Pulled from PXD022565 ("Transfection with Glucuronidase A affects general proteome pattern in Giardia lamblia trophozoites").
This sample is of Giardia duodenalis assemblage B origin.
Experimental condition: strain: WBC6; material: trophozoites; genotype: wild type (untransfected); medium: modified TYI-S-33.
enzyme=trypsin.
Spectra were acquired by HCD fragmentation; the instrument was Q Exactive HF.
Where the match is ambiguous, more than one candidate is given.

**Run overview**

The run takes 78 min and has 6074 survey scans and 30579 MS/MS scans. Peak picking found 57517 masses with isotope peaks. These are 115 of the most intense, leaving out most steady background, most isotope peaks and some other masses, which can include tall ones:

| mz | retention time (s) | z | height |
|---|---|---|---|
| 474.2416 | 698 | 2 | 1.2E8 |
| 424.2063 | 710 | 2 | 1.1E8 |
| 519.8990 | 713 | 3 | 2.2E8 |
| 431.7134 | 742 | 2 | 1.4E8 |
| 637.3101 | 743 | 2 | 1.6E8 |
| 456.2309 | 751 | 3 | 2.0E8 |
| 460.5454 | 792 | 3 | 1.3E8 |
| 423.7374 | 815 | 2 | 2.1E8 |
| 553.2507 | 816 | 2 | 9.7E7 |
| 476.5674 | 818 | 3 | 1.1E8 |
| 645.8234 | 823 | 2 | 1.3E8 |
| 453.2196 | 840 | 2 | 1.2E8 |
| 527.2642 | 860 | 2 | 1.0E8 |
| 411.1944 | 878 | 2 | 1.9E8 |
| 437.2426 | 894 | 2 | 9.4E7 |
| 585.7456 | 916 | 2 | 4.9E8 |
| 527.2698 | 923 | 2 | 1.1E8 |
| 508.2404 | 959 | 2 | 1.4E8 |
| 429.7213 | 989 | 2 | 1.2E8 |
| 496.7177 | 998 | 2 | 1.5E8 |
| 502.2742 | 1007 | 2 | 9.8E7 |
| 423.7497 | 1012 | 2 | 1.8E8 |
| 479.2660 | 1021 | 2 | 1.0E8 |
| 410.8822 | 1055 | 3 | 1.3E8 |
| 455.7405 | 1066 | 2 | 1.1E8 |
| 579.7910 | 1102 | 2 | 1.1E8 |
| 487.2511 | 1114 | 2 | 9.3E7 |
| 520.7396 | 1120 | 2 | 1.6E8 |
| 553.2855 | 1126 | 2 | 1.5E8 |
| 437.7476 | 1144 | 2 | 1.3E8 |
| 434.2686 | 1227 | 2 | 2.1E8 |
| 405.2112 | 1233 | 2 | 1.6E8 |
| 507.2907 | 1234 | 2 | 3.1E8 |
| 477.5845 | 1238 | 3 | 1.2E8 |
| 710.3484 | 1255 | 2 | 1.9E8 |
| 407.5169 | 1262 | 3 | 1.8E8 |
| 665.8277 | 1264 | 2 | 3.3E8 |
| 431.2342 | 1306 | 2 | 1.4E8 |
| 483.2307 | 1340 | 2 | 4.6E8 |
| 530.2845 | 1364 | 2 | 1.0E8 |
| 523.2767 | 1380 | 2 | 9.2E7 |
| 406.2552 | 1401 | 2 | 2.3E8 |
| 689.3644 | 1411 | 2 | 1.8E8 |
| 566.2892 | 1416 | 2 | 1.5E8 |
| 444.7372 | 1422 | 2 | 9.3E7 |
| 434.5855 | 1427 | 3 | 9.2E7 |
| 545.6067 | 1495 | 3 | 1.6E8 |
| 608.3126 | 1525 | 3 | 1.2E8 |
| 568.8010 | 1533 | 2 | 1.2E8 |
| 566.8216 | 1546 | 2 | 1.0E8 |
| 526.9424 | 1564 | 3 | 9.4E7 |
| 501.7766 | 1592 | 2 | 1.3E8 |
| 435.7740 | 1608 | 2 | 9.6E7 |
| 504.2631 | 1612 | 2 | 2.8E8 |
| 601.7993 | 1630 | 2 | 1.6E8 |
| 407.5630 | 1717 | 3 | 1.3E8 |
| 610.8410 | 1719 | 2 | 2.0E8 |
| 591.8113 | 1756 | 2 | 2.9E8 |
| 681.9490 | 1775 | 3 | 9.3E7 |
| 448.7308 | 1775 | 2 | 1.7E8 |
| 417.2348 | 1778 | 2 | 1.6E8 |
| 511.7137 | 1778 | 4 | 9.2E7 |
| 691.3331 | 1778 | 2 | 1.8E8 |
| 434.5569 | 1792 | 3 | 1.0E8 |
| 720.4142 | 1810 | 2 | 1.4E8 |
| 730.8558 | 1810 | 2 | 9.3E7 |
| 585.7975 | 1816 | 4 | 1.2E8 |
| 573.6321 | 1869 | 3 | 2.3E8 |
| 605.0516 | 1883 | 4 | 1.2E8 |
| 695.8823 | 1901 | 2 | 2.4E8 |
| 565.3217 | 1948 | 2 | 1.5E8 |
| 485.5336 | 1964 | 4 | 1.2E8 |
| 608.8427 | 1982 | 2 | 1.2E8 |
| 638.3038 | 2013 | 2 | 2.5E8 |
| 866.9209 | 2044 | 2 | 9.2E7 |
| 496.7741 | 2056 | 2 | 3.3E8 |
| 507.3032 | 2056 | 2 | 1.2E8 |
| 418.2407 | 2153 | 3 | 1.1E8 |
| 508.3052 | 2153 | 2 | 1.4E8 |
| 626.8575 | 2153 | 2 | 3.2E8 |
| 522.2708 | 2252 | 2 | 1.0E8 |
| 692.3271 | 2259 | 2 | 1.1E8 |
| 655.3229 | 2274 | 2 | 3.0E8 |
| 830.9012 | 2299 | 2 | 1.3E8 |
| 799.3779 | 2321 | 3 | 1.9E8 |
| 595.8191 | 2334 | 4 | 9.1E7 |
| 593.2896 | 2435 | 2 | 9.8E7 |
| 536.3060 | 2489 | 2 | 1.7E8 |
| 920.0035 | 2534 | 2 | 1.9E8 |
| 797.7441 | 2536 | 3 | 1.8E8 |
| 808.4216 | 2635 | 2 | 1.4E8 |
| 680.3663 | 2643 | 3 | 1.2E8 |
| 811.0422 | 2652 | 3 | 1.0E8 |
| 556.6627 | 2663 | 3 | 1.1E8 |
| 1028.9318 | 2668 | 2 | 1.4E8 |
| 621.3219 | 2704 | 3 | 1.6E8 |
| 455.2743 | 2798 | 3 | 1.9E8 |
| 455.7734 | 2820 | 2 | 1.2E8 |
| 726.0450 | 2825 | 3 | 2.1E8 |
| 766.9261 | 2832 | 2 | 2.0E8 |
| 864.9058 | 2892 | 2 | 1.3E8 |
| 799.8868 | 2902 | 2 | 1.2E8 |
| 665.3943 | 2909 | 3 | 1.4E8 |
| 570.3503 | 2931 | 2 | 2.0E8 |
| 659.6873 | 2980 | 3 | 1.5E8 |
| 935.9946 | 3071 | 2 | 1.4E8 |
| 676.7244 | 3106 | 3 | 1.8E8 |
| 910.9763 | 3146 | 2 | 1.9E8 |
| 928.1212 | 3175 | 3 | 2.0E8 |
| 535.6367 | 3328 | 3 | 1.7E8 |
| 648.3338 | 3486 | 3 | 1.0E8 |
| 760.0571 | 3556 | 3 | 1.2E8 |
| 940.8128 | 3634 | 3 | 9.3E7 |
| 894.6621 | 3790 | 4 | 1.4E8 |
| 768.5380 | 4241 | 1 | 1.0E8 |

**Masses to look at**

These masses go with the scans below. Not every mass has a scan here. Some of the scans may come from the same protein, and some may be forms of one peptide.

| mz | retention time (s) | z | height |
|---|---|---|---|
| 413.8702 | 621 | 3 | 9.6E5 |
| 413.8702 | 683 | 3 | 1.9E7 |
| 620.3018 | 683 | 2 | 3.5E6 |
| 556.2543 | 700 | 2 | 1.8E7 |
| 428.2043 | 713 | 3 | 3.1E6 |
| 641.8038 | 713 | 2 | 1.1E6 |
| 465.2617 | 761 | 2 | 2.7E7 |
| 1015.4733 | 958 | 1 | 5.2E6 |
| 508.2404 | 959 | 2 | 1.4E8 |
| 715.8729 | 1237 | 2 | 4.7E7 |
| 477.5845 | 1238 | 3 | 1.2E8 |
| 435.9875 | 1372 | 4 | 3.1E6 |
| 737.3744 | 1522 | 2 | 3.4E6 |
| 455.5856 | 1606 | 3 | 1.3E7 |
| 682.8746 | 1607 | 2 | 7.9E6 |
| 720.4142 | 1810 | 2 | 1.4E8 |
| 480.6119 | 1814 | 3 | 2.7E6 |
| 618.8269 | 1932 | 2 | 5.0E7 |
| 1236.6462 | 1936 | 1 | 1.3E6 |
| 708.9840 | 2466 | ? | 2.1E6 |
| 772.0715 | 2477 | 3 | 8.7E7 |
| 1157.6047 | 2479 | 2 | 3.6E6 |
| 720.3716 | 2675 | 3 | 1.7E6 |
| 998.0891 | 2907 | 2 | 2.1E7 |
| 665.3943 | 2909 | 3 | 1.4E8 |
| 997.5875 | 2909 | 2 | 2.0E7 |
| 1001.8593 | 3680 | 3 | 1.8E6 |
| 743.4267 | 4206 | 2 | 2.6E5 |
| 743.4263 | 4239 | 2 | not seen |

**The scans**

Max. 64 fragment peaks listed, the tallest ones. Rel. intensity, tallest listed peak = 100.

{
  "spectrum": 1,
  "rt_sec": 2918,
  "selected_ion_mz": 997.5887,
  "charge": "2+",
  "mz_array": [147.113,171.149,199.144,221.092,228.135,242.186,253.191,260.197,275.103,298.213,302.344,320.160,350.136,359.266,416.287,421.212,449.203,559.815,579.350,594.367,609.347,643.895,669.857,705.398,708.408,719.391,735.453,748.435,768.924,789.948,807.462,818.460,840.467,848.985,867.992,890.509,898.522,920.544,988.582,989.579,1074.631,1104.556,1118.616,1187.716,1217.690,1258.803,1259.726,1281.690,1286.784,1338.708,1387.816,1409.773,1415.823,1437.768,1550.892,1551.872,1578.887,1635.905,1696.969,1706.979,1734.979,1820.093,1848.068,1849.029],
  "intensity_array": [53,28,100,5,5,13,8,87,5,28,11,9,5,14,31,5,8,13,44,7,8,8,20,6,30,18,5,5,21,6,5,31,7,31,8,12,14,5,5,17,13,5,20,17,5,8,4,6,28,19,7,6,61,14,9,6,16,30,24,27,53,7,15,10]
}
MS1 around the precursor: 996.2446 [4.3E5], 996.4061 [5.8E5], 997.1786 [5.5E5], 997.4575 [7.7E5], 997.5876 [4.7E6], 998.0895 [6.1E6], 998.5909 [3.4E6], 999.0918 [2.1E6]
Call: VVVPSPRPLEIVEYGVIK
Assignment confidence: 99%
Alternative assignments: none
Protein: Carbamate kinase (QR46_2054, A0A132NV88)
Explained peaks: 199.144 (b2), 260.197 (y2), 1415.823 (b13), 147.113 (y1), 1734.979 (b16), 579.350 (b6), 818.460 (b15 2+), 416.287 (y4), 848.985 (y15 2+), 1635.905 (b15), 171.149 (a2), 298.213 (b3), 1286.784 (b12), 1706.979 (a16), 1696.969 (y15), 1187.716 (b11), 1578.887 (b14), 1848.068 (b17), 359.266 (y3), 898.522 (y16 2+), 1074.631 (b10), 242.186 (y2-H2O), 1550.892 (a14), 320.160 (internal YGV), 643.895 (b12 2+), 449.203 (internal VEYG), 867.992 (b16 2+), 594.367 (b11 2+), 840.467 (y15-NH3 2+), 789.948 (b14 2+), 221.092 (internal YG), 350.136 (internal EYG), 988.582 (precursor-H2O 2+), 735.453 (b7), 807.462 (y7), 748.435 (y13-NH3 2+), 920.544 (y8), 1259.726 (y11)

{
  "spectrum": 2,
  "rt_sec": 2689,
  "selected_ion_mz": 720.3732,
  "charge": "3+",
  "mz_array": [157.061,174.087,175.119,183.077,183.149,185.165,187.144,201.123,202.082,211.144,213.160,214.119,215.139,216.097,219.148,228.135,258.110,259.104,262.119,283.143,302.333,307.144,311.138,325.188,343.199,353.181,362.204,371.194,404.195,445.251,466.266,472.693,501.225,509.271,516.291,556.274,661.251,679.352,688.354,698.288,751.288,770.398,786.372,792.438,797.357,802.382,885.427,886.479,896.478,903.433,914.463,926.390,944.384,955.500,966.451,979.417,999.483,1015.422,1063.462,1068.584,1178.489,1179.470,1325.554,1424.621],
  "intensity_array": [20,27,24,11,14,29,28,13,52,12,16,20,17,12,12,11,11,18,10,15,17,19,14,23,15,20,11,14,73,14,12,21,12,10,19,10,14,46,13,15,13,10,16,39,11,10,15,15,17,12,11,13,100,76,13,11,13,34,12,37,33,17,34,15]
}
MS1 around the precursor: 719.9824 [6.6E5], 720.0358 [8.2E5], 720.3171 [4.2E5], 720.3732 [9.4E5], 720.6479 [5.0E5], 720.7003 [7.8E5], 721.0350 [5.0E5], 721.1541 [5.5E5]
Call: TLIDNNVLVIC(cam)TNGGGIPC(cam)K selected as M+1
Assignment confidence: 90%
Alternative assignments: none
Protein: Carbamate kinase (QR46_2054, A0A132NV88)
Explained peaks: 404.195 (y3), 187.144 (a2), 307.144 (y2), 215.139 (b2), 885.427 (y9-H2O), 688.354 (y7), 903.433 (y9), 1063.462 (y10), 802.382 (y8), 770.398 (b7)

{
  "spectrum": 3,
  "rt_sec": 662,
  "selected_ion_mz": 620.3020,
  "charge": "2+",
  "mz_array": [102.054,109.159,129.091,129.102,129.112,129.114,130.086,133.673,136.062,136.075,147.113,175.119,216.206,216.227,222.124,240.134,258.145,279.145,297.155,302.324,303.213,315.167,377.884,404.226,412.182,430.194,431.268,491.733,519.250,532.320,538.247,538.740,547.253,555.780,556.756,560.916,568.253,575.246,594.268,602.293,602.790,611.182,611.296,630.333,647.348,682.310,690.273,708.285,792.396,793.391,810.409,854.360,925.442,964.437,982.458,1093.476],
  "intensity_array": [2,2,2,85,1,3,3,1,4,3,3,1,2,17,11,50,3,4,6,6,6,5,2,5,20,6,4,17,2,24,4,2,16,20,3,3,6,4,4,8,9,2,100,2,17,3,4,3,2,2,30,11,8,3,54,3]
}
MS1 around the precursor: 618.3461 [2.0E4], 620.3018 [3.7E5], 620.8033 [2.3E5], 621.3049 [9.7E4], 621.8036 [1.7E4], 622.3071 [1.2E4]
Call: EKGDYDTQRK
Assignment confidence: 99%
Alternative assignments: none
Protein: Carbamate kinase (QR46_2054, A0A132NV88)
Explained peaks: 611.296 (precursor-H2O 2+), 129.102 (y1-H2O), 982.458 (y8), 240.134 (b2-H2O), 810.409 (y6), 532.320 (y4), 555.780 (y9 2+), 412.182 (b4-H2O), 491.733 (y8 2+), 647.348 (y5), 547.253 (b9 2+), 925.442 (y7), 430.194 (b4), 303.213 (y2), 297.155 (b3-H2O), 315.167 (b3), 690.273 (b6-H2O), 431.268 (y3), 575.246 (b5-H2O), 538.247 (b9-H2O 2+), 147.113 (y1), 708.285 (b6), 258.145 (b2), 129.114 (R immonium), 130.086 (y1-NH3), 136.075 (Y immonium), 538.740 (b9-NH3 2+), 793.391 (y6-NH3), 792.396 (y6-H2O), 102.054 (a1)

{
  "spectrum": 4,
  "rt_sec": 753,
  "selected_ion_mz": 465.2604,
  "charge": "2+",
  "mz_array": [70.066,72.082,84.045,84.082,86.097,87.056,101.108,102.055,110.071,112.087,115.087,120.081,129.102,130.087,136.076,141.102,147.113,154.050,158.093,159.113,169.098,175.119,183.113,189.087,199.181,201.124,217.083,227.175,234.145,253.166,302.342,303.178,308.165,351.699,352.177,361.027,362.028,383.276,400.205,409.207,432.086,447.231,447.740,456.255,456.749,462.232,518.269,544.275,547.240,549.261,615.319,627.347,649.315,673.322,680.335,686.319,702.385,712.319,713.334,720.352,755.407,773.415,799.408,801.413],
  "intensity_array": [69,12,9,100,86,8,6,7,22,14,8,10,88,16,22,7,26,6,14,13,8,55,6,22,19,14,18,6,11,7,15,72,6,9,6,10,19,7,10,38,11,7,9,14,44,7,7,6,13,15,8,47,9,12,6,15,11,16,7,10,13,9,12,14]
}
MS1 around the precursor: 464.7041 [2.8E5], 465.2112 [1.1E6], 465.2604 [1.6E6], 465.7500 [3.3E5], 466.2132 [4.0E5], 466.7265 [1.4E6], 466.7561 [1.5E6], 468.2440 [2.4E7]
Call: ILREDAGR
Assignment confidence: 95%
Alternative assignments: none
Protein: Carbamate kinase (QR46_2054, A0A132NV88)
Explained peaks: 86.097 (L/I immonium), 303.178 (y3), 175.119 (y1), 627.347 (b5), 456.749 (precursor-NH3 2+), 199.181 (a2), 686.319 (y6-NH3), 456.255 (precursor-H2O 2+), 158.093 (y1-NH3), 112.087 (R-NH3 immonium), 755.407 (b7), 799.408 (y7-NH3), 400.205 (y7-NH3 2+), 84.045 (E-H2O immonium), 102.055 (E immonium), 383.276 (b3), 227.175 (b2), 352.177 (y6 2+)

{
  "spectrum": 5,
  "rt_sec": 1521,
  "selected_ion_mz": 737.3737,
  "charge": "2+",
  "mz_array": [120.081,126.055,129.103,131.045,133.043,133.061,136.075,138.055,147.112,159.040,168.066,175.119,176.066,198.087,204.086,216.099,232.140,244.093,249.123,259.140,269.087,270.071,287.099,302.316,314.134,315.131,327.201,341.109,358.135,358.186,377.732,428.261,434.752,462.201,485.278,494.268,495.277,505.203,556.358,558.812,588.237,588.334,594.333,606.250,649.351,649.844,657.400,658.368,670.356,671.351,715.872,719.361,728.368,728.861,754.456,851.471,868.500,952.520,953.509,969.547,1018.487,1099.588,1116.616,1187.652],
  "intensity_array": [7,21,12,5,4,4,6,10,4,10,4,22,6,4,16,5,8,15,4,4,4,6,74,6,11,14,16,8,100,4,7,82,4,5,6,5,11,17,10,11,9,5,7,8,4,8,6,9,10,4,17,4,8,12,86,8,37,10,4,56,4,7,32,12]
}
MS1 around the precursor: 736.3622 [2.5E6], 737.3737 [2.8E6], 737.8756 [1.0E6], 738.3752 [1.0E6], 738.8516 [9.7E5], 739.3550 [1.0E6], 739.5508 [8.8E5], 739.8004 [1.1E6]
Call: (carb)-DQAFTNPTKPVGR
Assignment confidence: 85%
Alternative assignments: none
Protein: Carbamate kinase (QR46_2054, A0A132NV88)
Explained peaks: 358.135 (b3), 754.456 (y7), 428.261 (y4), 287.099 (b2), 969.547 (y9), 868.500 (y8), 1116.616 (y10), 175.119 (y1), 505.203 (b4), 327.201 (internal PTK), 1187.652 (y11), 728.861 (precursor-NH3 2+), 558.812 (y10 2+), 952.520 (y9-NH3), 159.040 (b1), 556.358 (y5), 588.237 (b5-H2O), 341.109 (b3-NH3), 232.140 (y2), 649.844 (y12-NH3 2+), 728.368 (precursor-H2O 2+), 606.250 (b5), 851.471 (y8-NH3), 1099.588 (y10-NH3), 377.732 (y7 2+), 120.081 (F immonium), 594.333 (y11 2+), 657.400 (y6), 485.278 (y9 2+), 270.071 (b2-NH3), 216.099 (internal TN), 131.045 (a1), 434.752 (y8 2+), 269.087 (b2-H2O), 249.123 (internal FT), 649.351 (y12-H2O 2+), 198.087 (internal TN-H2O)

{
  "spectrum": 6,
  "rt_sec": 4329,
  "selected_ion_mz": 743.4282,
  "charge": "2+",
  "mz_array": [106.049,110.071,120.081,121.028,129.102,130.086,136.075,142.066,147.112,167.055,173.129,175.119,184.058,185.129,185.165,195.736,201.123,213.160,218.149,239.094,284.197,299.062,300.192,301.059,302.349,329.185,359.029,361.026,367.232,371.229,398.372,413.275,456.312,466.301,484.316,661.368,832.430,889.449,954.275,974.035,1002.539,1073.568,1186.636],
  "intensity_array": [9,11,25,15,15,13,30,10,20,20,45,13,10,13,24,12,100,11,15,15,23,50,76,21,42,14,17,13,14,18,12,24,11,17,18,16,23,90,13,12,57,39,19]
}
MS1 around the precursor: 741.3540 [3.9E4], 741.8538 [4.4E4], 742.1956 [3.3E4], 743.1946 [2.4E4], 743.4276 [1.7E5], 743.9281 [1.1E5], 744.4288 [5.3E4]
Call: TVVIALGGNAMLQAK
Assignment confidence: 99%
Alternative assignments: none
Protein: Carbamate kinase (QR46_2054, A0A132NV88)
Explained peaks: 201.123 (b2), 889.449 (y9), 300.192 (b3), 1002.539 (y10), 173.129 (a2), 1073.568 (y11), 185.165 (internal VI-CO), 413.275 (b4), 284.197 (internal VIA), 832.430 (y8), 147.112 (y1), 484.316 (b5), 466.301 (b5-H2O), 661.368 (y6), 218.149 (y2), 129.102 (y1-H2O), 329.185 (y3-NH3), 185.129 (internal IA), 130.086 (y1-NH3), 213.160 (internal VI)

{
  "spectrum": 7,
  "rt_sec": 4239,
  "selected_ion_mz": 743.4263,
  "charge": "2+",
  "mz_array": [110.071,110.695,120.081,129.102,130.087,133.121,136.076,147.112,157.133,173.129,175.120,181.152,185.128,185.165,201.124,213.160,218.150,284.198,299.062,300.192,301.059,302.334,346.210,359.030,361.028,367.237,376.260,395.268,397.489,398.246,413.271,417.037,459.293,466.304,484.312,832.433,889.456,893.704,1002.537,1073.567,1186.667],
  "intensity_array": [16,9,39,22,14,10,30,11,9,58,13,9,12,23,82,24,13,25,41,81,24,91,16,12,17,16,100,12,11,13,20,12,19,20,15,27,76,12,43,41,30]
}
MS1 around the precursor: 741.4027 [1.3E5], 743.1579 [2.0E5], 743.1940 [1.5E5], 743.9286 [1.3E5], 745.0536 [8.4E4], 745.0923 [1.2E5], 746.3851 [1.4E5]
The same precursor as scan 6. The peaks in common include that scan's b4, b5, y1, y2, y8, y9, y10 and y11.
Call: TVVIALGGNAMLQAK
Assignment confidence: 99%
Alternative assignments: none
Protein: Carbamate kinase (QR46_2054, A0A132NV88)
Explained peaks: 201.124 (b2), 300.192 (b3), 889.456 (y9), 173.129 (a2), 1002.537 (y10), 1073.567 (y11), 1186.667 (y12), 832.433 (y8), 284.198 (internal VIA), 213.160 (internal VI), 185.165 (internal VI-CO), 129.102 (y1-H2O), 413.271 (b4), 466.304 (b5-H2O), 459.293 (y4), 346.210 (y3), 484.312 (b5), 130.087 (y1-NH3), 218.150 (y2), 395.268 (b4-H2O), 185.128 (internal IA), 147.112 (y1), 157.133 (internal IA-CO)

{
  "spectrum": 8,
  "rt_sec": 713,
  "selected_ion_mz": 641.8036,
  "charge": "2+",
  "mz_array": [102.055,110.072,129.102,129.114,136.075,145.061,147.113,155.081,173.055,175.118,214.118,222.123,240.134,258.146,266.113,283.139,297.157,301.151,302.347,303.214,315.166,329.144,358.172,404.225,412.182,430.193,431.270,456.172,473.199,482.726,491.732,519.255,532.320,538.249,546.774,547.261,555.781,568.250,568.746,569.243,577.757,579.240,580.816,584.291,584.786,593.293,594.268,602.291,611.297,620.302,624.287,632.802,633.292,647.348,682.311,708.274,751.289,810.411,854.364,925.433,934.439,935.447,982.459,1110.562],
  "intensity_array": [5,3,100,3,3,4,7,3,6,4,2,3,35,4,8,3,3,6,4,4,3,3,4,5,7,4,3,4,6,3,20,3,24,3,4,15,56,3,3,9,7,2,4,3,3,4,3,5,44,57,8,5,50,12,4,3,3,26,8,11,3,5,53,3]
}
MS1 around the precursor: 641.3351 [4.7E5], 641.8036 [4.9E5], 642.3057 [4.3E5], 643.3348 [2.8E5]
Against scan 3, the neutral mass is about 43.00 Da heavier. Shared peaks include scan 3's y3, y4, y5, y6, y7, y8, y8 2+ and y9 2+. Moved by the same mass: that scan's b2 to 301.151, b3 to 358.172, b4 to 473.199, b6 to 751.289.
Call: (carb)-EKGDYDTQRK
Assignment confidence: 85%
Alternative assignments: none
Protein: Carbamate kinase (QR46_2054, A0A132NV88)
Explained peaks: 129.102 (y1-H2O), 555.781 (y9 2+), 982.459 (y8), 633.292 (precursor-NH3 2+), 810.411 (y6), 532.320 (y4), 491.732 (y8 2+), 647.348 (y5), 925.433 (y7), 147.113 (y1), 301.151 (b2), 473.199 (b4), 173.055 (b1), 632.802 (precursor-H2O 2+), 102.055 (E immonium), 358.172 (b3), 546.774 (y9-H2O 2+), 456.172 (b4-NH3), 303.214 (y2), 145.061 (a1), 136.075 (Y immonium), 129.114 (R immonium), 482.726 (y8-H2O 2+), 283.139 (b2-H2O), 751.289 (b6), 1110.562 (y9), 431.270 (y3)

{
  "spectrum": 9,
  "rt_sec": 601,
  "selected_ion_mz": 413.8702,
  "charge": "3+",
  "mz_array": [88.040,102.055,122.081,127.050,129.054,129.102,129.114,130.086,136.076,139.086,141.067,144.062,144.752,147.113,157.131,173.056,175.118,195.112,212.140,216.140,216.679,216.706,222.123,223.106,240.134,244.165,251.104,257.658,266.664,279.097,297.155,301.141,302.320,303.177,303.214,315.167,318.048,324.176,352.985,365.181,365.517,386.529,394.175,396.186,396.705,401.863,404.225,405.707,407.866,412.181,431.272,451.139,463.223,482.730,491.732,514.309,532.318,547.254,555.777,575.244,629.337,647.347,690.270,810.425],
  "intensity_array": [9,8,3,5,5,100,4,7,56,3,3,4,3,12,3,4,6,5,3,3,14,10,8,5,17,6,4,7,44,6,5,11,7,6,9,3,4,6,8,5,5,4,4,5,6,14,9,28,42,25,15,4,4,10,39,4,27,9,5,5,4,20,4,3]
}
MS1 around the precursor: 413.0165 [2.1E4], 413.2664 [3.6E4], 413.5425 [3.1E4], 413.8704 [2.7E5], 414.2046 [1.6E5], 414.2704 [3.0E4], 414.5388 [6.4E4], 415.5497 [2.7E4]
The same neutral mass as scan 3, in a different charge state. Shared peaks include scan 3's b9 2+, y1, y2, y3, y4, y5, y8 2+ and y9 2+.
Call: EKGDYDTQRK
Assignment confidence: 99%
Alternative assignments: none
Protein: Carbamate kinase (QR46_2054, A0A132NV88)
Explained peaks: 129.102 (y1-H2O), 136.076 (Y immonium), 266.664 (y4 2+), 407.866 (precursor-H2O 3+), 491.732 (y8 2+), 405.707 (y6 2+), 532.318 (y4), 412.181 (b4-H2O), 647.347 (y5), 240.134 (b2-H2O), 431.272 (y3), 147.113 (y1), 482.730 (y8-H2O 2+), 88.040 (D immonium), 303.214 (y2), 547.254 (b9 2+), 102.055 (a1), 257.658 (y4-H2O 2+), 130.086 (y1-NH3), 396.705 (y6-H2O 2+), 279.097 (internal DY), 324.176 (y5 2+), 575.244 (b5-H2O), 555.777 (y9 2+), 297.155 (b3-H2O), 514.309 (y4-H2O), 173.056 (internal GD), 690.270 (b6-H2O), 463.223 (y7 2+), 629.337 (y5-H2O), 251.104 (internal DY-CO), 129.114 (R immonium), 315.167 (b3), 216.140 (y3 2+)

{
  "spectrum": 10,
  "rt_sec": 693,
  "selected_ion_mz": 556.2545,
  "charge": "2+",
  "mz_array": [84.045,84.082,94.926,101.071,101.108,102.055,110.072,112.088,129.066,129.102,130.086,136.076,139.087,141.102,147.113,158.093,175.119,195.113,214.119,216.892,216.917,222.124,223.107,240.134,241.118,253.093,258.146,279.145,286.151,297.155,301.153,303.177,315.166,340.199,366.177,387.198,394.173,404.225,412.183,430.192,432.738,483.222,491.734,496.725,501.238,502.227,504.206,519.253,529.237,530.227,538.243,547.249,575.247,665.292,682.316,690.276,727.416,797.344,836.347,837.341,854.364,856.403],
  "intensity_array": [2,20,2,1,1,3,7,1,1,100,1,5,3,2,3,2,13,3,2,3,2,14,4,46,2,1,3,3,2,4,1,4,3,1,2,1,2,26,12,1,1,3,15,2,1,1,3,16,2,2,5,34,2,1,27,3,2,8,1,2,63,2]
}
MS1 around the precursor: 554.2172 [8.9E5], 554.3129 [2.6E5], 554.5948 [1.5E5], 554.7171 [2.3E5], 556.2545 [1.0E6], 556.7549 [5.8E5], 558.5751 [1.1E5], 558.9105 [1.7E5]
Relative to scan 9, the neutral mass is about 128.09 Da lighter. Shared peaks include scan 9's b3. Moved by the same mass, divided by the ion's charge: that scan's y2 to 175.119 (y1 here), y3 to 303.177 (y2 here), y4 to 404.225 (y3 here), y5 to 519.253 (y4 here), y9 2+ to 491.734 (y8 2+ here).
Call: EKGDYDTQR
Assignment confidence: 99%
Alternative assignments: none
Protein: Carbamate kinase (QR46_2054, A0A132NV88)
Explained peaks: 854.364 (y7), 240.134 (b2-H2O), 547.249 (precursor-H2O 2+), 682.316 (y5), 404.225 (y3), 84.082 (K-NH3 immonium), 519.253 (y4), 491.734 (y8 2+), 175.119 (y1), 412.183 (b4-H2O), 797.344 (y6), 136.076 (Y immonium), 297.155 (b3-H2O), 303.177 (y2), 483.222 (y8-NH3 2+), 258.146 (b2), 690.276 (b6-H2O), 315.166 (b3), 102.055 (a1), 575.247 (b5-H2O), 84.045 (E-H2O immonium), 837.341 (y7-NH3), 286.151 (y2-NH3), 158.093 (y1-NH3), 241.118 (b2-NH3), 430.192 (b4), 101.071 (Q immonium), 836.347 (y7-H2O), 387.198 (y3-NH3), 502.227 (y4-NH3), 101.108 (K immonium), 112.088 (R-NH3 immonium), 665.292 (y5-NH3), 501.238 (y4-H2O), 301.153 (internal KGD)

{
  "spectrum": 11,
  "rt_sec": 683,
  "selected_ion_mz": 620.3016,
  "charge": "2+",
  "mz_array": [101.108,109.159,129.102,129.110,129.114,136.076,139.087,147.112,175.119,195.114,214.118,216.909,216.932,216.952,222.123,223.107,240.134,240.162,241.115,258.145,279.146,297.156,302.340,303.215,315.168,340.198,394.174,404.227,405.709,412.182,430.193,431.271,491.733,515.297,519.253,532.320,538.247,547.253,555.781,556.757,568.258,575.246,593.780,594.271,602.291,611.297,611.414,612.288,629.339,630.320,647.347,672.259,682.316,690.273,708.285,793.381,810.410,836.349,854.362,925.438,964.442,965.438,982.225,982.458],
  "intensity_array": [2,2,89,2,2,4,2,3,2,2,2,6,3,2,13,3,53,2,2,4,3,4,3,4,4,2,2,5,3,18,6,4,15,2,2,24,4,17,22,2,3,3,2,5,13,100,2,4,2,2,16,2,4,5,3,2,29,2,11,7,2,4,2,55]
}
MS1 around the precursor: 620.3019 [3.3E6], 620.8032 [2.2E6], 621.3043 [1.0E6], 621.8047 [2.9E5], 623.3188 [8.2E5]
Same neutral mass as scan 9, at another charge. The peaks in common include scan 9's y1, y2, y3, y4, y5, y6 2+, y8 2+ and y9 2+.
Call: EKGDYDTQRK
Assignment confidence: 99%
Alternative assignments: none
Protein: Carbamate kinase (QR46_2054, A0A132NV88)
Explained peaks: 611.297 (precursor-H2O 2+), 129.102 (y1-H2O), 982.458 (y8), 240.134 (b2-H2O), 810.410 (y6), 532.320 (y4), 555.781 (y9 2+), 412.182 (b4-H2O), 547.253 (b9 2+), 647.347 (y5), 491.733 (y8 2+), 925.438 (y7), 430.193 (b4), 690.273 (b6-H2O), 538.247 (b9-H2O 2+), 258.145 (b2), 315.168 (b3), 431.271 (y3), 297.156 (b3-H2O), 303.215 (y2), 965.438 (y8-NH3), 136.076 (Y immonium), 708.285 (b6), 405.709 (y6 2+), 147.112 (y1), 575.246 (b5-H2O), 964.442 (y8-H2O), 129.114 (R immonium), 793.381 (y6-NH3), 515.297 (y4-NH3), 629.339 (y5-H2O), 101.108 (K immonium), 630.320 (y5-NH3)

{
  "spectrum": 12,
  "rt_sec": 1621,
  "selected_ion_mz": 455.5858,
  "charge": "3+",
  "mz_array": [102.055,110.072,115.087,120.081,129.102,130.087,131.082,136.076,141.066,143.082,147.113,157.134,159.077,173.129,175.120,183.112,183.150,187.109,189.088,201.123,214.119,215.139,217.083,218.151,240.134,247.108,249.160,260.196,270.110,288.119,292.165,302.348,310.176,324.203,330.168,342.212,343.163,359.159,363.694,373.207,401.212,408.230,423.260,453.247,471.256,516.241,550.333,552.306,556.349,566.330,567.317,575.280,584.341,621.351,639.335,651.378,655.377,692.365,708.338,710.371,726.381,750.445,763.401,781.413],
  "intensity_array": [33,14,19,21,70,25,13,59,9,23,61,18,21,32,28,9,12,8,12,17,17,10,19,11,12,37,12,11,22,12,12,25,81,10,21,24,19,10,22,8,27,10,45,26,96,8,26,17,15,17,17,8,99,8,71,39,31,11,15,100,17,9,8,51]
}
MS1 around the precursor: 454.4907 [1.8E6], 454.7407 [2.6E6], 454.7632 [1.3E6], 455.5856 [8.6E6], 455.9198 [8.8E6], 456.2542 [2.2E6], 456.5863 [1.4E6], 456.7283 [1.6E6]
Call: KNVEIAASEIYK
Assignment confidence: 99%
Alternative assignments: none
Protein: Carbamate kinase (QR46_2054, A0A132NV88)
Explained peaks: 710.371 (y6), 584.341 (b5), 471.256 (b4), 310.176 (y2), 639.335 (y5), 129.102 (y1-H2O), 147.113 (y1), 136.076 (Y immonium), 781.413 (y7), 423.260 (y3), 102.055 (E immonium), 655.377 (b6), 453.247 (b4-H2O), 130.087 (y1-NH3), 342.212 (b3), 143.082 (internal AA), 270.110 (internal ASE-H2O), 159.077 (internal AS), 330.168 (internal SEI), 115.087 (internal AA-CO), 217.083 (internal SE), 343.163 (internal NVE), 566.330 (b5-H2O), 214.119 (internal NV), 552.306 (y4), 567.317 (b5-NH3), 556.349 (a5), 131.082 (internal AS-CO), 288.119 (internal ASE), 292.165 (y2-H2O), 189.088 (internal SE-CO), 692.365 (y6-H2O), 324.203 (b3-H2O), 141.066 (internal AS-H2O), 763.401 (y7-H2O)

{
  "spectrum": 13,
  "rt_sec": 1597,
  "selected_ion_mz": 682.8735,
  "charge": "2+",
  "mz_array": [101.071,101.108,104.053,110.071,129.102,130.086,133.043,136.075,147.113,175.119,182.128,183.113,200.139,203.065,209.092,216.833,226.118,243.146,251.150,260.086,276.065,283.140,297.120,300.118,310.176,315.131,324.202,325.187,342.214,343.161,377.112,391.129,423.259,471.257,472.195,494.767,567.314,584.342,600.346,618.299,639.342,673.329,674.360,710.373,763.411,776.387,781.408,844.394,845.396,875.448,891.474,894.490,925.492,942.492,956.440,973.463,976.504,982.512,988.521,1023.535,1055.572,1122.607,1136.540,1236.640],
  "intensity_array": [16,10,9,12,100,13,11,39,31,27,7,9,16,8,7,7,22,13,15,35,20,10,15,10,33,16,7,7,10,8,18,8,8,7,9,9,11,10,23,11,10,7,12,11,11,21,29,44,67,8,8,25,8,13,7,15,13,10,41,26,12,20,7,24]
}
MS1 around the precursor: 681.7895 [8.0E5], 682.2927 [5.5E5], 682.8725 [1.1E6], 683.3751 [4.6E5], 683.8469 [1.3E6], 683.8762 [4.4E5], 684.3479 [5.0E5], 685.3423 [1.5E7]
The same neutral mass as scan 12, in a different charge state and at about the same time. Recurring here: scan 12's b4, b5, y1, y2, y3, y5, y6 and y7.
Call: KNVEIAASEIYK
Assignment confidence: 99%
Alternative assignments: none
Protein: Carbamate kinase (QR46_2054, A0A132NV88)
Explained peaks: 129.102 (y1-H2O), 136.075 (Y immonium), 310.176 (y2), 147.113 (y1), 781.408 (y7), 1023.535 (y9), 894.490 (y8), 1236.640 (y11), 226.118 (b2-NH3), 1122.607 (y10), 942.492 (b9), 130.086 (y1-NH3), 243.146 (b2), 1055.572 (b10), 674.360 (precursor-NH3 2+), 710.373 (y6), 567.314 (b5-NH3), 101.108 (a1), 639.342 (y5), 342.214 (b3), 584.342 (b5), 343.161 (internal NVE), 423.259 (y3), 471.257 (b4), 324.202 (b3-H2O), 325.187 (b3-NH3)
Likely co-fragmented peptide: SDGMQPEGWAER (2+), giving 175.119 (y1), 203.065 (b2), 260.086 (b3), 391.129 (b4), 618.299 (y5), 844.394 (y7)

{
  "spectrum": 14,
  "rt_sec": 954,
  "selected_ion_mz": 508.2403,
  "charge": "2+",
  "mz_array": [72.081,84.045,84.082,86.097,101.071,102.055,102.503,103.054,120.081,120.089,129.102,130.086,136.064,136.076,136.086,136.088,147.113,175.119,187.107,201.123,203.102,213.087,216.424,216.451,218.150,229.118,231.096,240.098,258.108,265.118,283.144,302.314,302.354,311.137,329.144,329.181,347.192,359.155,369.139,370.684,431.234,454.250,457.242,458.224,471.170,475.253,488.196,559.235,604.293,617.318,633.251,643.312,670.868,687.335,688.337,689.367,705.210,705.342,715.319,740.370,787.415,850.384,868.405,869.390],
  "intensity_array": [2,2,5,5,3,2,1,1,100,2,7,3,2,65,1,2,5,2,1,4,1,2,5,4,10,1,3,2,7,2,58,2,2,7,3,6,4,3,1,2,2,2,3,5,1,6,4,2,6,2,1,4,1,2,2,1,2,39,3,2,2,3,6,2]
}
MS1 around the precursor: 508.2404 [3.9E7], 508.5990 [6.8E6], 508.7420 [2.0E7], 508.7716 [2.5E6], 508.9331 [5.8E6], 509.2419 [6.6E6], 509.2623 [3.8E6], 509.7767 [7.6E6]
Call: FYTEQEAK
Assignment confidence: 99%
Alternative assignments: none
Protein: Carbamate kinase (QR46_2054, A0A132NV88)
Explained peaks: 120.081 (F immonium), 136.076 (Y immonium), 283.144 (a2), 705.342 (y6), 218.150 (y2), 129.102 (y1-H2O), 311.137 (b2), 258.108 (internal EQ), 868.405 (y7), 604.293 (y5), 329.181 (y3-H2O), 475.253 (y4), 147.113 (y1), 458.224 (y4-NH3), 84.082 (K-NH3 immonium), 488.196 (internal TEQE), 201.123 (y2-NH3), 347.192 (y3), 359.155 (internal TEQ), 130.086 (y1-NH3), 457.242 (y4-H2O), 101.071 (Q immonium), 231.096 (internal TE), 329.144 (internal QEA), 84.045 (E-H2O immonium), 213.087 (internal TE-H2O), 265.118 (internal YT), 240.098 (internal EQ-H2O), 687.335 (y6-H2O), 102.055 (E immonium), 203.102 (internal TE-CO)

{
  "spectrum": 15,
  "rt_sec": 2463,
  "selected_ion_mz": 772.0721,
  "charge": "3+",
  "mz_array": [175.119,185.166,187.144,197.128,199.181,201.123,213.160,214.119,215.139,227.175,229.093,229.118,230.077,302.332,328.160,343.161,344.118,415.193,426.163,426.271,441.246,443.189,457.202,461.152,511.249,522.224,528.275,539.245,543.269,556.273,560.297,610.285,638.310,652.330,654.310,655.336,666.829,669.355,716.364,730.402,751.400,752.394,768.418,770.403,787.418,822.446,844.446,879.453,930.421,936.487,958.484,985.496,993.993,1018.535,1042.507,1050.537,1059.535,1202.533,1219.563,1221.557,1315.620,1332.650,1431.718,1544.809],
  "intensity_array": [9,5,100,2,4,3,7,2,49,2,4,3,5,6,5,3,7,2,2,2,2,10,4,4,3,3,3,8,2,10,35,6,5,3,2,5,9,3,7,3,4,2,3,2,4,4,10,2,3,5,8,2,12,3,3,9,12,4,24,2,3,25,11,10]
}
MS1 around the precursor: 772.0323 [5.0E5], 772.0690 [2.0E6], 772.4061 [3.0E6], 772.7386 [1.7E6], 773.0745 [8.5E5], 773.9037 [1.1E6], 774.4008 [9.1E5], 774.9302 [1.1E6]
Call: TLIDNNVLVIC(cam)TNGGGIPC(cam)KR
Assignment confidence: 99%
Alternative assignments: none
Protein: Carbamate kinase (QR46_2054, A0A132NV88)
Explained peaks: 187.144 (a2), 215.139 (b2), 560.297 (y4), 1332.650 (y12), 1219.563 (y11), 993.993 (y18 2+), 1059.535 (y10), 1431.718 (y13), 1544.809 (y14), 844.446 (y8), 443.189 (internal DNNV), 175.119 (y1), 666.829 (y12 2+), 1050.537 (y19 2+), 958.484 (y9), 213.160 (internal VL), 344.118 (internal DNN), 716.364 (y13 2+), 610.285 (y11 2+), 936.487 (y17 2+), 185.166 (internal VL-CO), 230.077 (internal DN), 328.160 (internal NNV), 229.093 (internal NN), 457.202 (internal IDNN), 787.418 (y7), 822.446 (y15 2+), 1202.533 (y11-NH3), 199.181 (internal LI-CO), 229.118 (internal ID), 343.161 (internal IDN), 1315.620 (y12-NH3), 1042.507 (y10-NH3), 201.123 (internal ID-CO), 730.402 (y6), 879.453 (y16 2+), 441.246 (internal NNVL), 543.269 (y4-NH3), 227.175 (internal LI), 770.403 (b7), 197.128 (b2-H2O), 752.394 (b7-H2O), 654.310 (b6-NH3), 426.271 (internal NVLV), 214.119 (internal NV)

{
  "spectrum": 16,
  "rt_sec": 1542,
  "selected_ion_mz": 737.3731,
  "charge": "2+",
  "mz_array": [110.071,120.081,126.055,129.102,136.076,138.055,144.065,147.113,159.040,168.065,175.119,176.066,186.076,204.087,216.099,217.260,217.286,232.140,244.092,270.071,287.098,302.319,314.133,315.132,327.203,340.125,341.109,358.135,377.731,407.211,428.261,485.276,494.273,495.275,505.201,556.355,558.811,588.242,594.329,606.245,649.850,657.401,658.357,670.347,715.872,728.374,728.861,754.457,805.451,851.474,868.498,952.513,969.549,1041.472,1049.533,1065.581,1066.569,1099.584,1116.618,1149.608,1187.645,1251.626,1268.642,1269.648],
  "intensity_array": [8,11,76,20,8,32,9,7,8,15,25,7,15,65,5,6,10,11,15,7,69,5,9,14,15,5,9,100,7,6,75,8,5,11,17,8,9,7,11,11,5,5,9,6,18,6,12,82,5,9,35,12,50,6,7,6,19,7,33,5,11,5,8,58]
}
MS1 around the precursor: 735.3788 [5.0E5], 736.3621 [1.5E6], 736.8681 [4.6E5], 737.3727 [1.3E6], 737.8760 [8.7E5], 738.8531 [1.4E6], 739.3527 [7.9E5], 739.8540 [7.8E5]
Same precursor as scan 5 and at about the same time. The peaks in common include that scan's y7 2+, y8, y9, y9 2+, y10, y10 2+, y11 and y11 2+.
Call: (carb)-DQAFTNPTKPVGR
Assignment confidence: 85%
Alternative assignments: none
Protein: Carbamate kinase (QR46_2054, A0A132NV88)
Explained peaks: 358.135 (b3), 754.457 (y7), 428.261 (y4), 287.098 (b2), 969.549 (y9), 868.498 (y8), 1116.618 (y10), 175.119 (y1), 505.201 (b4), 327.203 (internal PTK), 952.513 (y9-NH3), 728.861 (precursor-NH3 2+), 120.081 (F immonium), 594.329 (y11 2+), 606.245 (b5), 1187.645 (y11), 232.140 (y2), 558.811 (y10 2+), 341.109 (b3-NH3), 851.474 (y8-NH3), 658.357 (y12 2+), 159.040 (b1), 556.355 (y5), 485.276 (y9 2+), 377.731 (y7 2+), 588.242 (b5-H2O), 1099.584 (y10-NH3), 270.071 (b2-NH3), 728.374 (precursor-H2O 2+), 340.125 (b3-H2O), 216.099 (internal TN), 649.850 (y12-NH3 2+), 657.401 (y6)

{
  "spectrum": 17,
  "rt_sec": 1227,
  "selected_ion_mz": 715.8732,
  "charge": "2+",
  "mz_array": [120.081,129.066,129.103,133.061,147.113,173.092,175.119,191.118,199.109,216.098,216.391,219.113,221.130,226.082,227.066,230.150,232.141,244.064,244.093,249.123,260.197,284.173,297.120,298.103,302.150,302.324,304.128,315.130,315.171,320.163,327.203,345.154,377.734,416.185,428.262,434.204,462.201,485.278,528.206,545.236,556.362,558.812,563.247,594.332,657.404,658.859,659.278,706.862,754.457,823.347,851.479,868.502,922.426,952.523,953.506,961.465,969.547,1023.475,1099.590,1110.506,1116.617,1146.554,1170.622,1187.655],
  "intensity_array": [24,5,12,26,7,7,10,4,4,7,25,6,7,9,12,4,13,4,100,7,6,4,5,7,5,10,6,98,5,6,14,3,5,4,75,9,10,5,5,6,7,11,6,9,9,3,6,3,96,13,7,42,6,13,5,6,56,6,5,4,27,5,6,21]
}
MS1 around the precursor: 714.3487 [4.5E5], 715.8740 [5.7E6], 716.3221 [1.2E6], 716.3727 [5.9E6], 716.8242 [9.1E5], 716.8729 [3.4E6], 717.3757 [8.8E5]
Relative to scan 16, the neutral mass is about 43.00 Da lighter. Recurring here: that scan's y7 2+, y8, y9, y9 2+, y10, y10 2+, y11 and y11 2+. Moved by the same mass: that scan's b2 to 244.093, b3 to 315.130, b4 to 462.201, b5 to 563.247.
Call: DQAFTNPTKPVGR
Assignment confidence: 99%
Alternative assignments: none
Protein: Carbamate kinase (QR46_2054, A0A132NV88)
Explained peaks: 244.093 (b2), 315.130 (b3), 754.457 (y7), 428.262 (y4), 969.547 (y9), 868.502 (y8), 1116.617 (y10), 120.081 (F immonium), 1187.655 (y11), 327.203 (internal PTK), 952.523 (y9-NH3), 232.141 (y2), 227.066 (b2-NH3), 558.812 (y10 2+), 175.119 (y1), 462.201 (b4), 594.332 (y11 2+), 657.404 (y6), 434.204 (a4), 226.082 (b2-H2O), 249.123 (internal FT), 556.362 (y5), 216.098 (a2), 221.130 (internal FT-CO), 298.103 (b3-NH3), 851.479 (y8-NH3), 219.113 (internal AF), 1170.622 (y11-NH3), 545.236 (b5-H2O), 320.163 (internal AFT), 563.247 (b5), 659.278 (b6-H2O), 377.734 (y7 2+), 297.120 (b3-H2O), 1099.590 (y10-NH3), 485.278 (y9 2+), 302.150 (internal AFT-H2O), 191.118 (internal AF-CO), 199.109 (internal PT), 230.150 (internal TK), 706.862 (precursor-H2O 2+)

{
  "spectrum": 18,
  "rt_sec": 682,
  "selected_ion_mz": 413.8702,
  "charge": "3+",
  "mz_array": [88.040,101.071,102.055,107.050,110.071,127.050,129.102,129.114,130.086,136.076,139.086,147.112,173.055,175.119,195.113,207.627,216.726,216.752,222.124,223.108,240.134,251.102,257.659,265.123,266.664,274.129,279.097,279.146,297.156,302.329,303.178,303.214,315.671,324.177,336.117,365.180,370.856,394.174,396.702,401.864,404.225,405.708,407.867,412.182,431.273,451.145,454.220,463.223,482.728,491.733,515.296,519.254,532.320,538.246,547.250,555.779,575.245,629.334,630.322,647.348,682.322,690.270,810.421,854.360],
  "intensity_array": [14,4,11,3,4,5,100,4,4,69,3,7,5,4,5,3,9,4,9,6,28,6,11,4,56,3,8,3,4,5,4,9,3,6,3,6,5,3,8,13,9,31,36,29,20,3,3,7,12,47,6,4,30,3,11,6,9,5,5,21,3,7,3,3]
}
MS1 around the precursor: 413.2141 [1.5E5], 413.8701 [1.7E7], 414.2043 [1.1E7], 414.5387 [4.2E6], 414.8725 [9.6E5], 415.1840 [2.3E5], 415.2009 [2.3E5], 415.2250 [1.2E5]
The same precursor as scan 9. The peaks in common include that scan's y4, y4 2+, y5, y5 2+, y6 2+, y7 2+, y8 2+ and y9 2+.
Call: EKGDYDTQRK
Assignment confidence: 99%
Alternative assignments: none
Protein: Carbamate kinase (QR46_2054, A0A132NV88)
Explained peaks: 129.102 (y1-H2O), 136.076 (Y immonium), 266.664 (y4 2+), 491.733 (y8 2+), 407.867 (precursor-H2O 3+), 405.708 (y6 2+), 532.320 (y4), 412.182 (b4-H2O), 240.134 (b2-H2O), 647.348 (y5), 431.273 (y3), 88.040 (D immonium), 482.728 (y8-H2O 2+), 102.055 (a1), 547.250 (b9 2+), 257.659 (y4-H2O 2+), 575.245 (b5-H2O), 303.214 (y2), 279.097 (internal DY), 396.702 (y6-H2O 2+), 147.112 (y1), 690.270 (b6-H2O), 463.223 (y7 2+), 251.102 (internal DY-CO), 515.296 (y4-NH3), 555.779 (y9 2+), 324.177 (y5 2+), 370.856 (y9 3+), 629.334 (y5-H2O), 173.055 (internal GD), 630.322 (y5-NH3), 101.071 (Q immonium), 129.114 (R immonium), 130.086 (y1-NH3), 297.156 (b3-H2O), 336.117 (internal GDY), 207.627 (y3-NH3 2+), 451.145 (internal GDYD), 538.246 (b9-H2O 2+), 454.220 (y7-H2O 2+)

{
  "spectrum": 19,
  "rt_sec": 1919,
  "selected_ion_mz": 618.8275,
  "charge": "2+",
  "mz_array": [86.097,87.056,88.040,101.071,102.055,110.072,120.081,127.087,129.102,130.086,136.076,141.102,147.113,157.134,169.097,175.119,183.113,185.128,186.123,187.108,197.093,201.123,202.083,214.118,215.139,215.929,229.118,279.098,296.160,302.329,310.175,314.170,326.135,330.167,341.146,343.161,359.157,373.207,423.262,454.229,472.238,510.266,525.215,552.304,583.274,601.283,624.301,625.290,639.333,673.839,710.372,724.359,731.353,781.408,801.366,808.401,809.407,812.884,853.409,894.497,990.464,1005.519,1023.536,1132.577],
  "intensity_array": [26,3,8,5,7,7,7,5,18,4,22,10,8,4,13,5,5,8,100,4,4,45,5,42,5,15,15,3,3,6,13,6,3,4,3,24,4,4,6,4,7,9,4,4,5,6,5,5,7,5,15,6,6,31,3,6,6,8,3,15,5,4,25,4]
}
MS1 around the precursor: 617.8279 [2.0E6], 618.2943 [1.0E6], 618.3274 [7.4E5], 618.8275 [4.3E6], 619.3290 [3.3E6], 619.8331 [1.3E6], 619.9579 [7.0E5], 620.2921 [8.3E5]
Against scan 13, this peptide measures about 128.09 Da lighter. Recurring here: that scan's y1, y2, y3, y5, y6, y7, y8 and y9. Moved by the same mass: scan 13's b3 to 214.118 (b2 here), b4 to 343.161 (b3 here).
Call: NVEIAASEIYK
Assignment confidence: 99%
Alternative assignments: none
Protein: Carbamate kinase (QR46_2054, A0A132NV88)
Explained peaks: 186.123 (a2), 201.123 (internal VE-CO), 214.118 (b2), 781.408 (y7), 86.097 (L/I immonium), 1023.536 (y9), 343.161 (b3), 136.076 (Y immonium), 129.102 (y1-H2O), 229.118 (internal VE), 894.497 (y8), 710.372 (y6), 310.175 (y2), 185.128 (internal IA), 147.113 (y1), 639.333 (y5), 102.055 (E immonium), 314.170 (internal EIA), 423.262 (y3), 1005.519 (y9-H2O), 130.086 (y1-NH3), 157.134 (internal IA-CO), 552.304 (y4), 197.093 (b2-NH3), 359.157 (internal AASE), 330.167 (internal SEI), 87.056 (a1), 296.160 (internal EIA-H2O), 326.135 (b3-NH3)

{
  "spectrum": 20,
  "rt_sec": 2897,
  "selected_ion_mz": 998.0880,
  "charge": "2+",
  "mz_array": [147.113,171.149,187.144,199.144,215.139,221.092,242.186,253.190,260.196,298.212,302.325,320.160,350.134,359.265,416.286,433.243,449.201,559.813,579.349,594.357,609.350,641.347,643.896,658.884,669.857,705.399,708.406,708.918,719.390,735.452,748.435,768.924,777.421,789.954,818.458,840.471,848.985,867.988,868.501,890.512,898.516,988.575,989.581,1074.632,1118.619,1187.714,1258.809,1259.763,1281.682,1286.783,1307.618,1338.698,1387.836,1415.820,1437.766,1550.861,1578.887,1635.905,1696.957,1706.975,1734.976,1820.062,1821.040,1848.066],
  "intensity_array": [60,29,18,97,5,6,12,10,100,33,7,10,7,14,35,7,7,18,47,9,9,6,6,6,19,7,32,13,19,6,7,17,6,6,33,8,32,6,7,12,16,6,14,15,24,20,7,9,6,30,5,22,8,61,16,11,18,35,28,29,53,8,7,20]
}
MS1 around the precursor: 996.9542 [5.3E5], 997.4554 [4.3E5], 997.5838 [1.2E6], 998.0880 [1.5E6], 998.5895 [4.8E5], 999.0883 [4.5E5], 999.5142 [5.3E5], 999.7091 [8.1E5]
Call: VVVPSPRPLEIVEYGVIK selected as M+1
Assignment confidence: 99%
Alternative assignments: none
Protein: Carbamate kinase (QR46_2054, A0A132NV88)
Explained peaks: 260.196 (y2), 199.144 (b2), 1415.820 (b13), 147.113 (y1), 1734.976 (b16), 579.349 (b6), 416.286 (y4), 1635.905 (b15), 298.212 (b3), 818.458 (b15 2+), 848.985 (y15 2+), 1286.783 (b12), 1706.975 (a16), 171.149 (a2), 1696.957 (y15), 1187.714 (b11), 1848.066 (b17), 1578.887 (b14), 898.516 (y16 2+), 1074.632 (b10), 359.265 (y3), 242.186 (y2-H2O), 320.160 (internal YGV), 594.357 (b11 2+), 1387.836 (a13), 1820.062 (a17), 840.471 (y15-NH3 2+), 748.435 (y13-NH3 2+), 433.243 (internal YGVI), 350.134 (internal EYG), 449.201 (internal VEYG), 867.988 (b16 2+), 988.575 (precursor-H2O 2+), 221.092 (internal YG), 789.954 (b14 2+), 643.896 (b12 2+), 735.452 (b7)

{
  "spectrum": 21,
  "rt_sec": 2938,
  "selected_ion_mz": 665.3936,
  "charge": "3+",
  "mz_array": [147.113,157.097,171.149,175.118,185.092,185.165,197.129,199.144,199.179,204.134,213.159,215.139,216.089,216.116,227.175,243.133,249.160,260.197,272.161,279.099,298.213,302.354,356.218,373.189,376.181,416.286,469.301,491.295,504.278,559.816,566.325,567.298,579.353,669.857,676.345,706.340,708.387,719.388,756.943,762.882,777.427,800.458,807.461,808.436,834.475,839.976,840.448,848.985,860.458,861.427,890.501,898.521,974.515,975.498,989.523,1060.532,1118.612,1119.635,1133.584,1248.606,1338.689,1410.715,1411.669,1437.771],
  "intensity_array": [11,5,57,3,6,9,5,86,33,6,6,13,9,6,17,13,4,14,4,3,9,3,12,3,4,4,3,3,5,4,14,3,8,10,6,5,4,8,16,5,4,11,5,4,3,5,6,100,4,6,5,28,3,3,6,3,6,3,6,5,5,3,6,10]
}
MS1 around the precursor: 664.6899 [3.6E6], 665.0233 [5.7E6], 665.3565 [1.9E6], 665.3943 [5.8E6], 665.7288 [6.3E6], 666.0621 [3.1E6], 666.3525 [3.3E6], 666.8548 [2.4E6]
The same neutral mass as scan 1, in a different charge state and at about the same time. Recurring here: scan 1's b3, b6, y1, y2, y4, y7, y15 2+ and y16 2+.
Call: VVVPSPRPLEIVEYGVIK
Assignment confidence: 99%
Alternative assignments: none
Protein: Carbamate kinase (QR46_2054, A0A132NV88)
Explained peaks: 848.985 (y15 2+), 199.144 (b2), 171.149 (a2), 898.521 (y16 2+), 756.943 (y13 2+), 260.197 (y2), 566.325 (y15 3+), 215.139 (internal LE-CO), 243.133 (internal LE), 147.113 (y1), 800.458 (y14 2+), 185.165 (internal IV-CO), 298.213 (b3), 579.353 (b6), 213.159 (internal IV), 185.092 (internal PS), 197.129 (internal VP), 839.976 (y15-H2O 2+), 157.097 (internal GV), 807.461 (y7), 708.387 (y6), 416.286 (y4)
Likely co-fragmented peptide: LIEIIYDSAIDEIKGDGK (3+), giving 204.134 (y2), 227.175 (b2), 356.218 (b3), 376.181 (y4), 469.301 (b4), 504.278 (y5), 861.427 (y8), 974.515 (y9)

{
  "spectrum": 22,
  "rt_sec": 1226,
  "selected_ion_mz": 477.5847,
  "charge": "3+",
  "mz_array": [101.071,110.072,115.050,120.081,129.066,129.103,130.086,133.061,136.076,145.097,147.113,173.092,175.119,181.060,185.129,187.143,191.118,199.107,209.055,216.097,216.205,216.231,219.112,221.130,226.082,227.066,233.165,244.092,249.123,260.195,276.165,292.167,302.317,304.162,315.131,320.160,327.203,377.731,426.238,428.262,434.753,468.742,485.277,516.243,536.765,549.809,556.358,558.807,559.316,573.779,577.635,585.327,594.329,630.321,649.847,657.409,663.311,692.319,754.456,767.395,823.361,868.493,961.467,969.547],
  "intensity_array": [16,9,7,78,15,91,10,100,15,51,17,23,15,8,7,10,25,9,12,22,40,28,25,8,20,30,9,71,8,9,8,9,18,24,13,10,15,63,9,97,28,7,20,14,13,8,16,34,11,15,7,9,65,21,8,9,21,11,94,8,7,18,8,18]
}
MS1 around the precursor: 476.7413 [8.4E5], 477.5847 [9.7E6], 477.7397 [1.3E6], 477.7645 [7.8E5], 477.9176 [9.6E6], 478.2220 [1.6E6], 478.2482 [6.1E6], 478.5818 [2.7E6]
The same neutral mass as scan 17, at another charge and at about the same time. The peaks in common include scan 17's y6, y7, y7 2+, y8, y9, y9 2+, y10 2+ and y11 2+.
Call: DQAFTNPTKPVGR
Assignment confidence: 99%
Alternative assignments: none
Protein: Carbamate kinase (QR46_2054, A0A132NV88)
Explained peaks: 428.262 (y4), 754.456 (y7), 120.081 (F immonium), 244.092 (b2), 594.329 (y11 2+), 377.731 (y7 2+), 558.807 (y10 2+), 227.066 (b2-NH3), 434.753 (y8 2+), 191.118 (internal AF-CO), 219.112 (internal AF), 216.097 (a2), 485.277 (y9 2+), 226.082 (b2-H2O), 969.547 (y9), 868.493 (y8), 556.358 (y5), 101.071 (Q immonium), 175.119 (y1), 327.203 (internal PTK), 315.131 (b3), 320.160 (internal AFT), 585.327 (y11-H2O 2+), 199.107 (internal PT), 657.409 (y6), 426.238 (y8-NH3 2+), 549.809 (y10-H2O 2+), 249.123 (internal FT), 221.130 (internal FT-CO), 649.847 (y12-NH3 2+)

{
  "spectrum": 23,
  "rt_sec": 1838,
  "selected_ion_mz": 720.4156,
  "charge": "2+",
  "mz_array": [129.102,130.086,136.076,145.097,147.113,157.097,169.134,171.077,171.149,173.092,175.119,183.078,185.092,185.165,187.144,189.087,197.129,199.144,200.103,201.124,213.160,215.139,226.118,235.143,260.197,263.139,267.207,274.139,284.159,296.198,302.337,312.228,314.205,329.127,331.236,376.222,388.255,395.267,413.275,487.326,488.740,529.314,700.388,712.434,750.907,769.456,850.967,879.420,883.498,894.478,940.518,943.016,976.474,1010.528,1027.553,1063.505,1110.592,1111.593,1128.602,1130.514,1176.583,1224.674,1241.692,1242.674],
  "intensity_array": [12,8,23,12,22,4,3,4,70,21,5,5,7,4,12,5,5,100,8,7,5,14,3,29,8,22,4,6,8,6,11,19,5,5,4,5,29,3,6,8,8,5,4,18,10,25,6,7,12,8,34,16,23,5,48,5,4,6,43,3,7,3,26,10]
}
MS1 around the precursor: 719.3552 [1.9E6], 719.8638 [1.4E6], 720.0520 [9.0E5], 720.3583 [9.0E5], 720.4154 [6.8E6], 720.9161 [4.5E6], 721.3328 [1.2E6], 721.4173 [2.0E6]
Call: VVLTSGNGPQVGAIK
Assignment confidence: 99%
Alternative assignments: none
Protein: Carbamate kinase (QR46_2054, A0A132NV88)
Explained peaks: 199.144 (b2), 171.149 (a2), 1027.553 (y11), 1128.602 (y12), 940.518 (y10), 388.255 (y4), 1241.692 (y13), 769.456 (y8), 147.113 (y1), 312.228 (b3), 712.434 (y7), 215.139 (internal LT), 883.498 (y9), 187.144 (internal LT-CO), 129.102 (y1-H2O), 260.197 (y2), 487.326 (y5), 130.086 (y1-NH3), 413.275 (b4), 1111.593 (y12-H2O isotope), 1010.528 (y11-NH3), 213.160 (internal VL), 197.129 (internal LT-H2O), 314.205 (y3-NH3), 189.087 (internal TS), 1110.592 (y12-H2O), 171.077 (internal TS-H2O), 157.097 (internal VG), 331.236 (y3), 185.165 (internal VL-CO), 395.267 (b4-H2O), 226.118 (internal PQ)

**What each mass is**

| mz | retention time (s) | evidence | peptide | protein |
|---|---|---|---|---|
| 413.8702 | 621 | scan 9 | EKGDYDTQRK | Carbamate kinase (A0A132NV88) |
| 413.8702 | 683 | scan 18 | EKGDYDTQRK | Carbamate kinase (A0A132NV88) |
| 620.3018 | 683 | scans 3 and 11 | EKGDYDTQRK | Carbamate kinase (A0A132NV88) |
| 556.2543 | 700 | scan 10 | EKGDYDTQR | Carbamate kinase (A0A132NV88) |
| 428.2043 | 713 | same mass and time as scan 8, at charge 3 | (carb)-EKGDYDTQRK | Carbamate kinase (A0A132NV88) |
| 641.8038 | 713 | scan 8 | (carb)-EKGDYDTQRK | Carbamate kinase (A0A132NV88) |
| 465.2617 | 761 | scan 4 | ILREDAGR | Carbamate kinase (A0A132NV88) |
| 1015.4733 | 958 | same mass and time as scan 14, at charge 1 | FYTEQEAK | Carbamate kinase (A0A132NV88) |
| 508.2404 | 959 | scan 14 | FYTEQEAK | Carbamate kinase (A0A132NV88) |
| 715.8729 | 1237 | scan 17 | DQAFTNPTKPVGR | Carbamate kinase (A0A132NV88) |
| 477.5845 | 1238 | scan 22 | DQAFTNPTKPVGR | Carbamate kinase (A0A132NV88) |
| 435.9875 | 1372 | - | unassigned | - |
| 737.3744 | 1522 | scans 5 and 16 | (carb)-DQAFTNPTKPVGR | Carbamate kinase (A0A132NV88) |
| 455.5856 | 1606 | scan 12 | KNVEIAASEIYK | Carbamate kinase (A0A132NV88) |
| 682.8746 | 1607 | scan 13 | KNVEIAASEIYK | Carbamate kinase (A0A132NV88) |
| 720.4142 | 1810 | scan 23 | VVLTSGNGPQVGAIK | Carbamate kinase (A0A132NV88) |
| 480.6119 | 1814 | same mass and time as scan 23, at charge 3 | VVLTSGNGPQVGAIK | Carbamate kinase (A0A132NV88) |
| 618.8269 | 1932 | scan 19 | NVEIAASEIYK | Carbamate kinase (A0A132NV88) |
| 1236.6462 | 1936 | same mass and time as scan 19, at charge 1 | NVEIAASEIYK | Carbamate kinase (A0A132NV88) |
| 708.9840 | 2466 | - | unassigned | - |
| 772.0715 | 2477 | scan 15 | TLIDNNVLVIC(cam)TNGGGIPC(cam)KR | Carbamate kinase (A0A132NV88) |
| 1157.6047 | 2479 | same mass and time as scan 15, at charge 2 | TLIDNNVLVIC(cam)TNGGGIPC(cam)KR | Carbamate kinase (A0A132NV88) |
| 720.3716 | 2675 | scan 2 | TLIDNNVLVIC(cam)TNGGGIPC(cam)K selected as M+1 | Carbamate kinase (A0A132NV88) |
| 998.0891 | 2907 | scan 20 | VVVPSPRPLEIVEYGVIK selected as M+1 | Carbamate kinase (A0A132NV88) |
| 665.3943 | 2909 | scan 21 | VVVPSPRPLEIVEYGVIK | Carbamate kinase (A0A132NV88) |
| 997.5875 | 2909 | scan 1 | VVVPSPRPLEIVEYGVIK | Carbamate kinase (A0A132NV88) |
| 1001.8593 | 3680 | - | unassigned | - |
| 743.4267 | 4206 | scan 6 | TVVIALGGNAMLQAK | Carbamate kinase (A0A132NV88) |
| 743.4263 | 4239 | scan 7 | TVVIALGGNAMLQAK | Carbamate kinase (A0A132NV88) |

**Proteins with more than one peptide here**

- Scans 1, 2, 3, 4, 5, 6, 7, 8, 9, 10, 11, 12, 13, 14, 15, 16, 17, 18, 19, 20, 21, 22 and 23: 12 peptides of Carbamate kinase (QR46_2054, A0A132NV88). These scans cover residues 47-82, 90-104, 164-184, 194-201 and 205-243 of its 357 residues.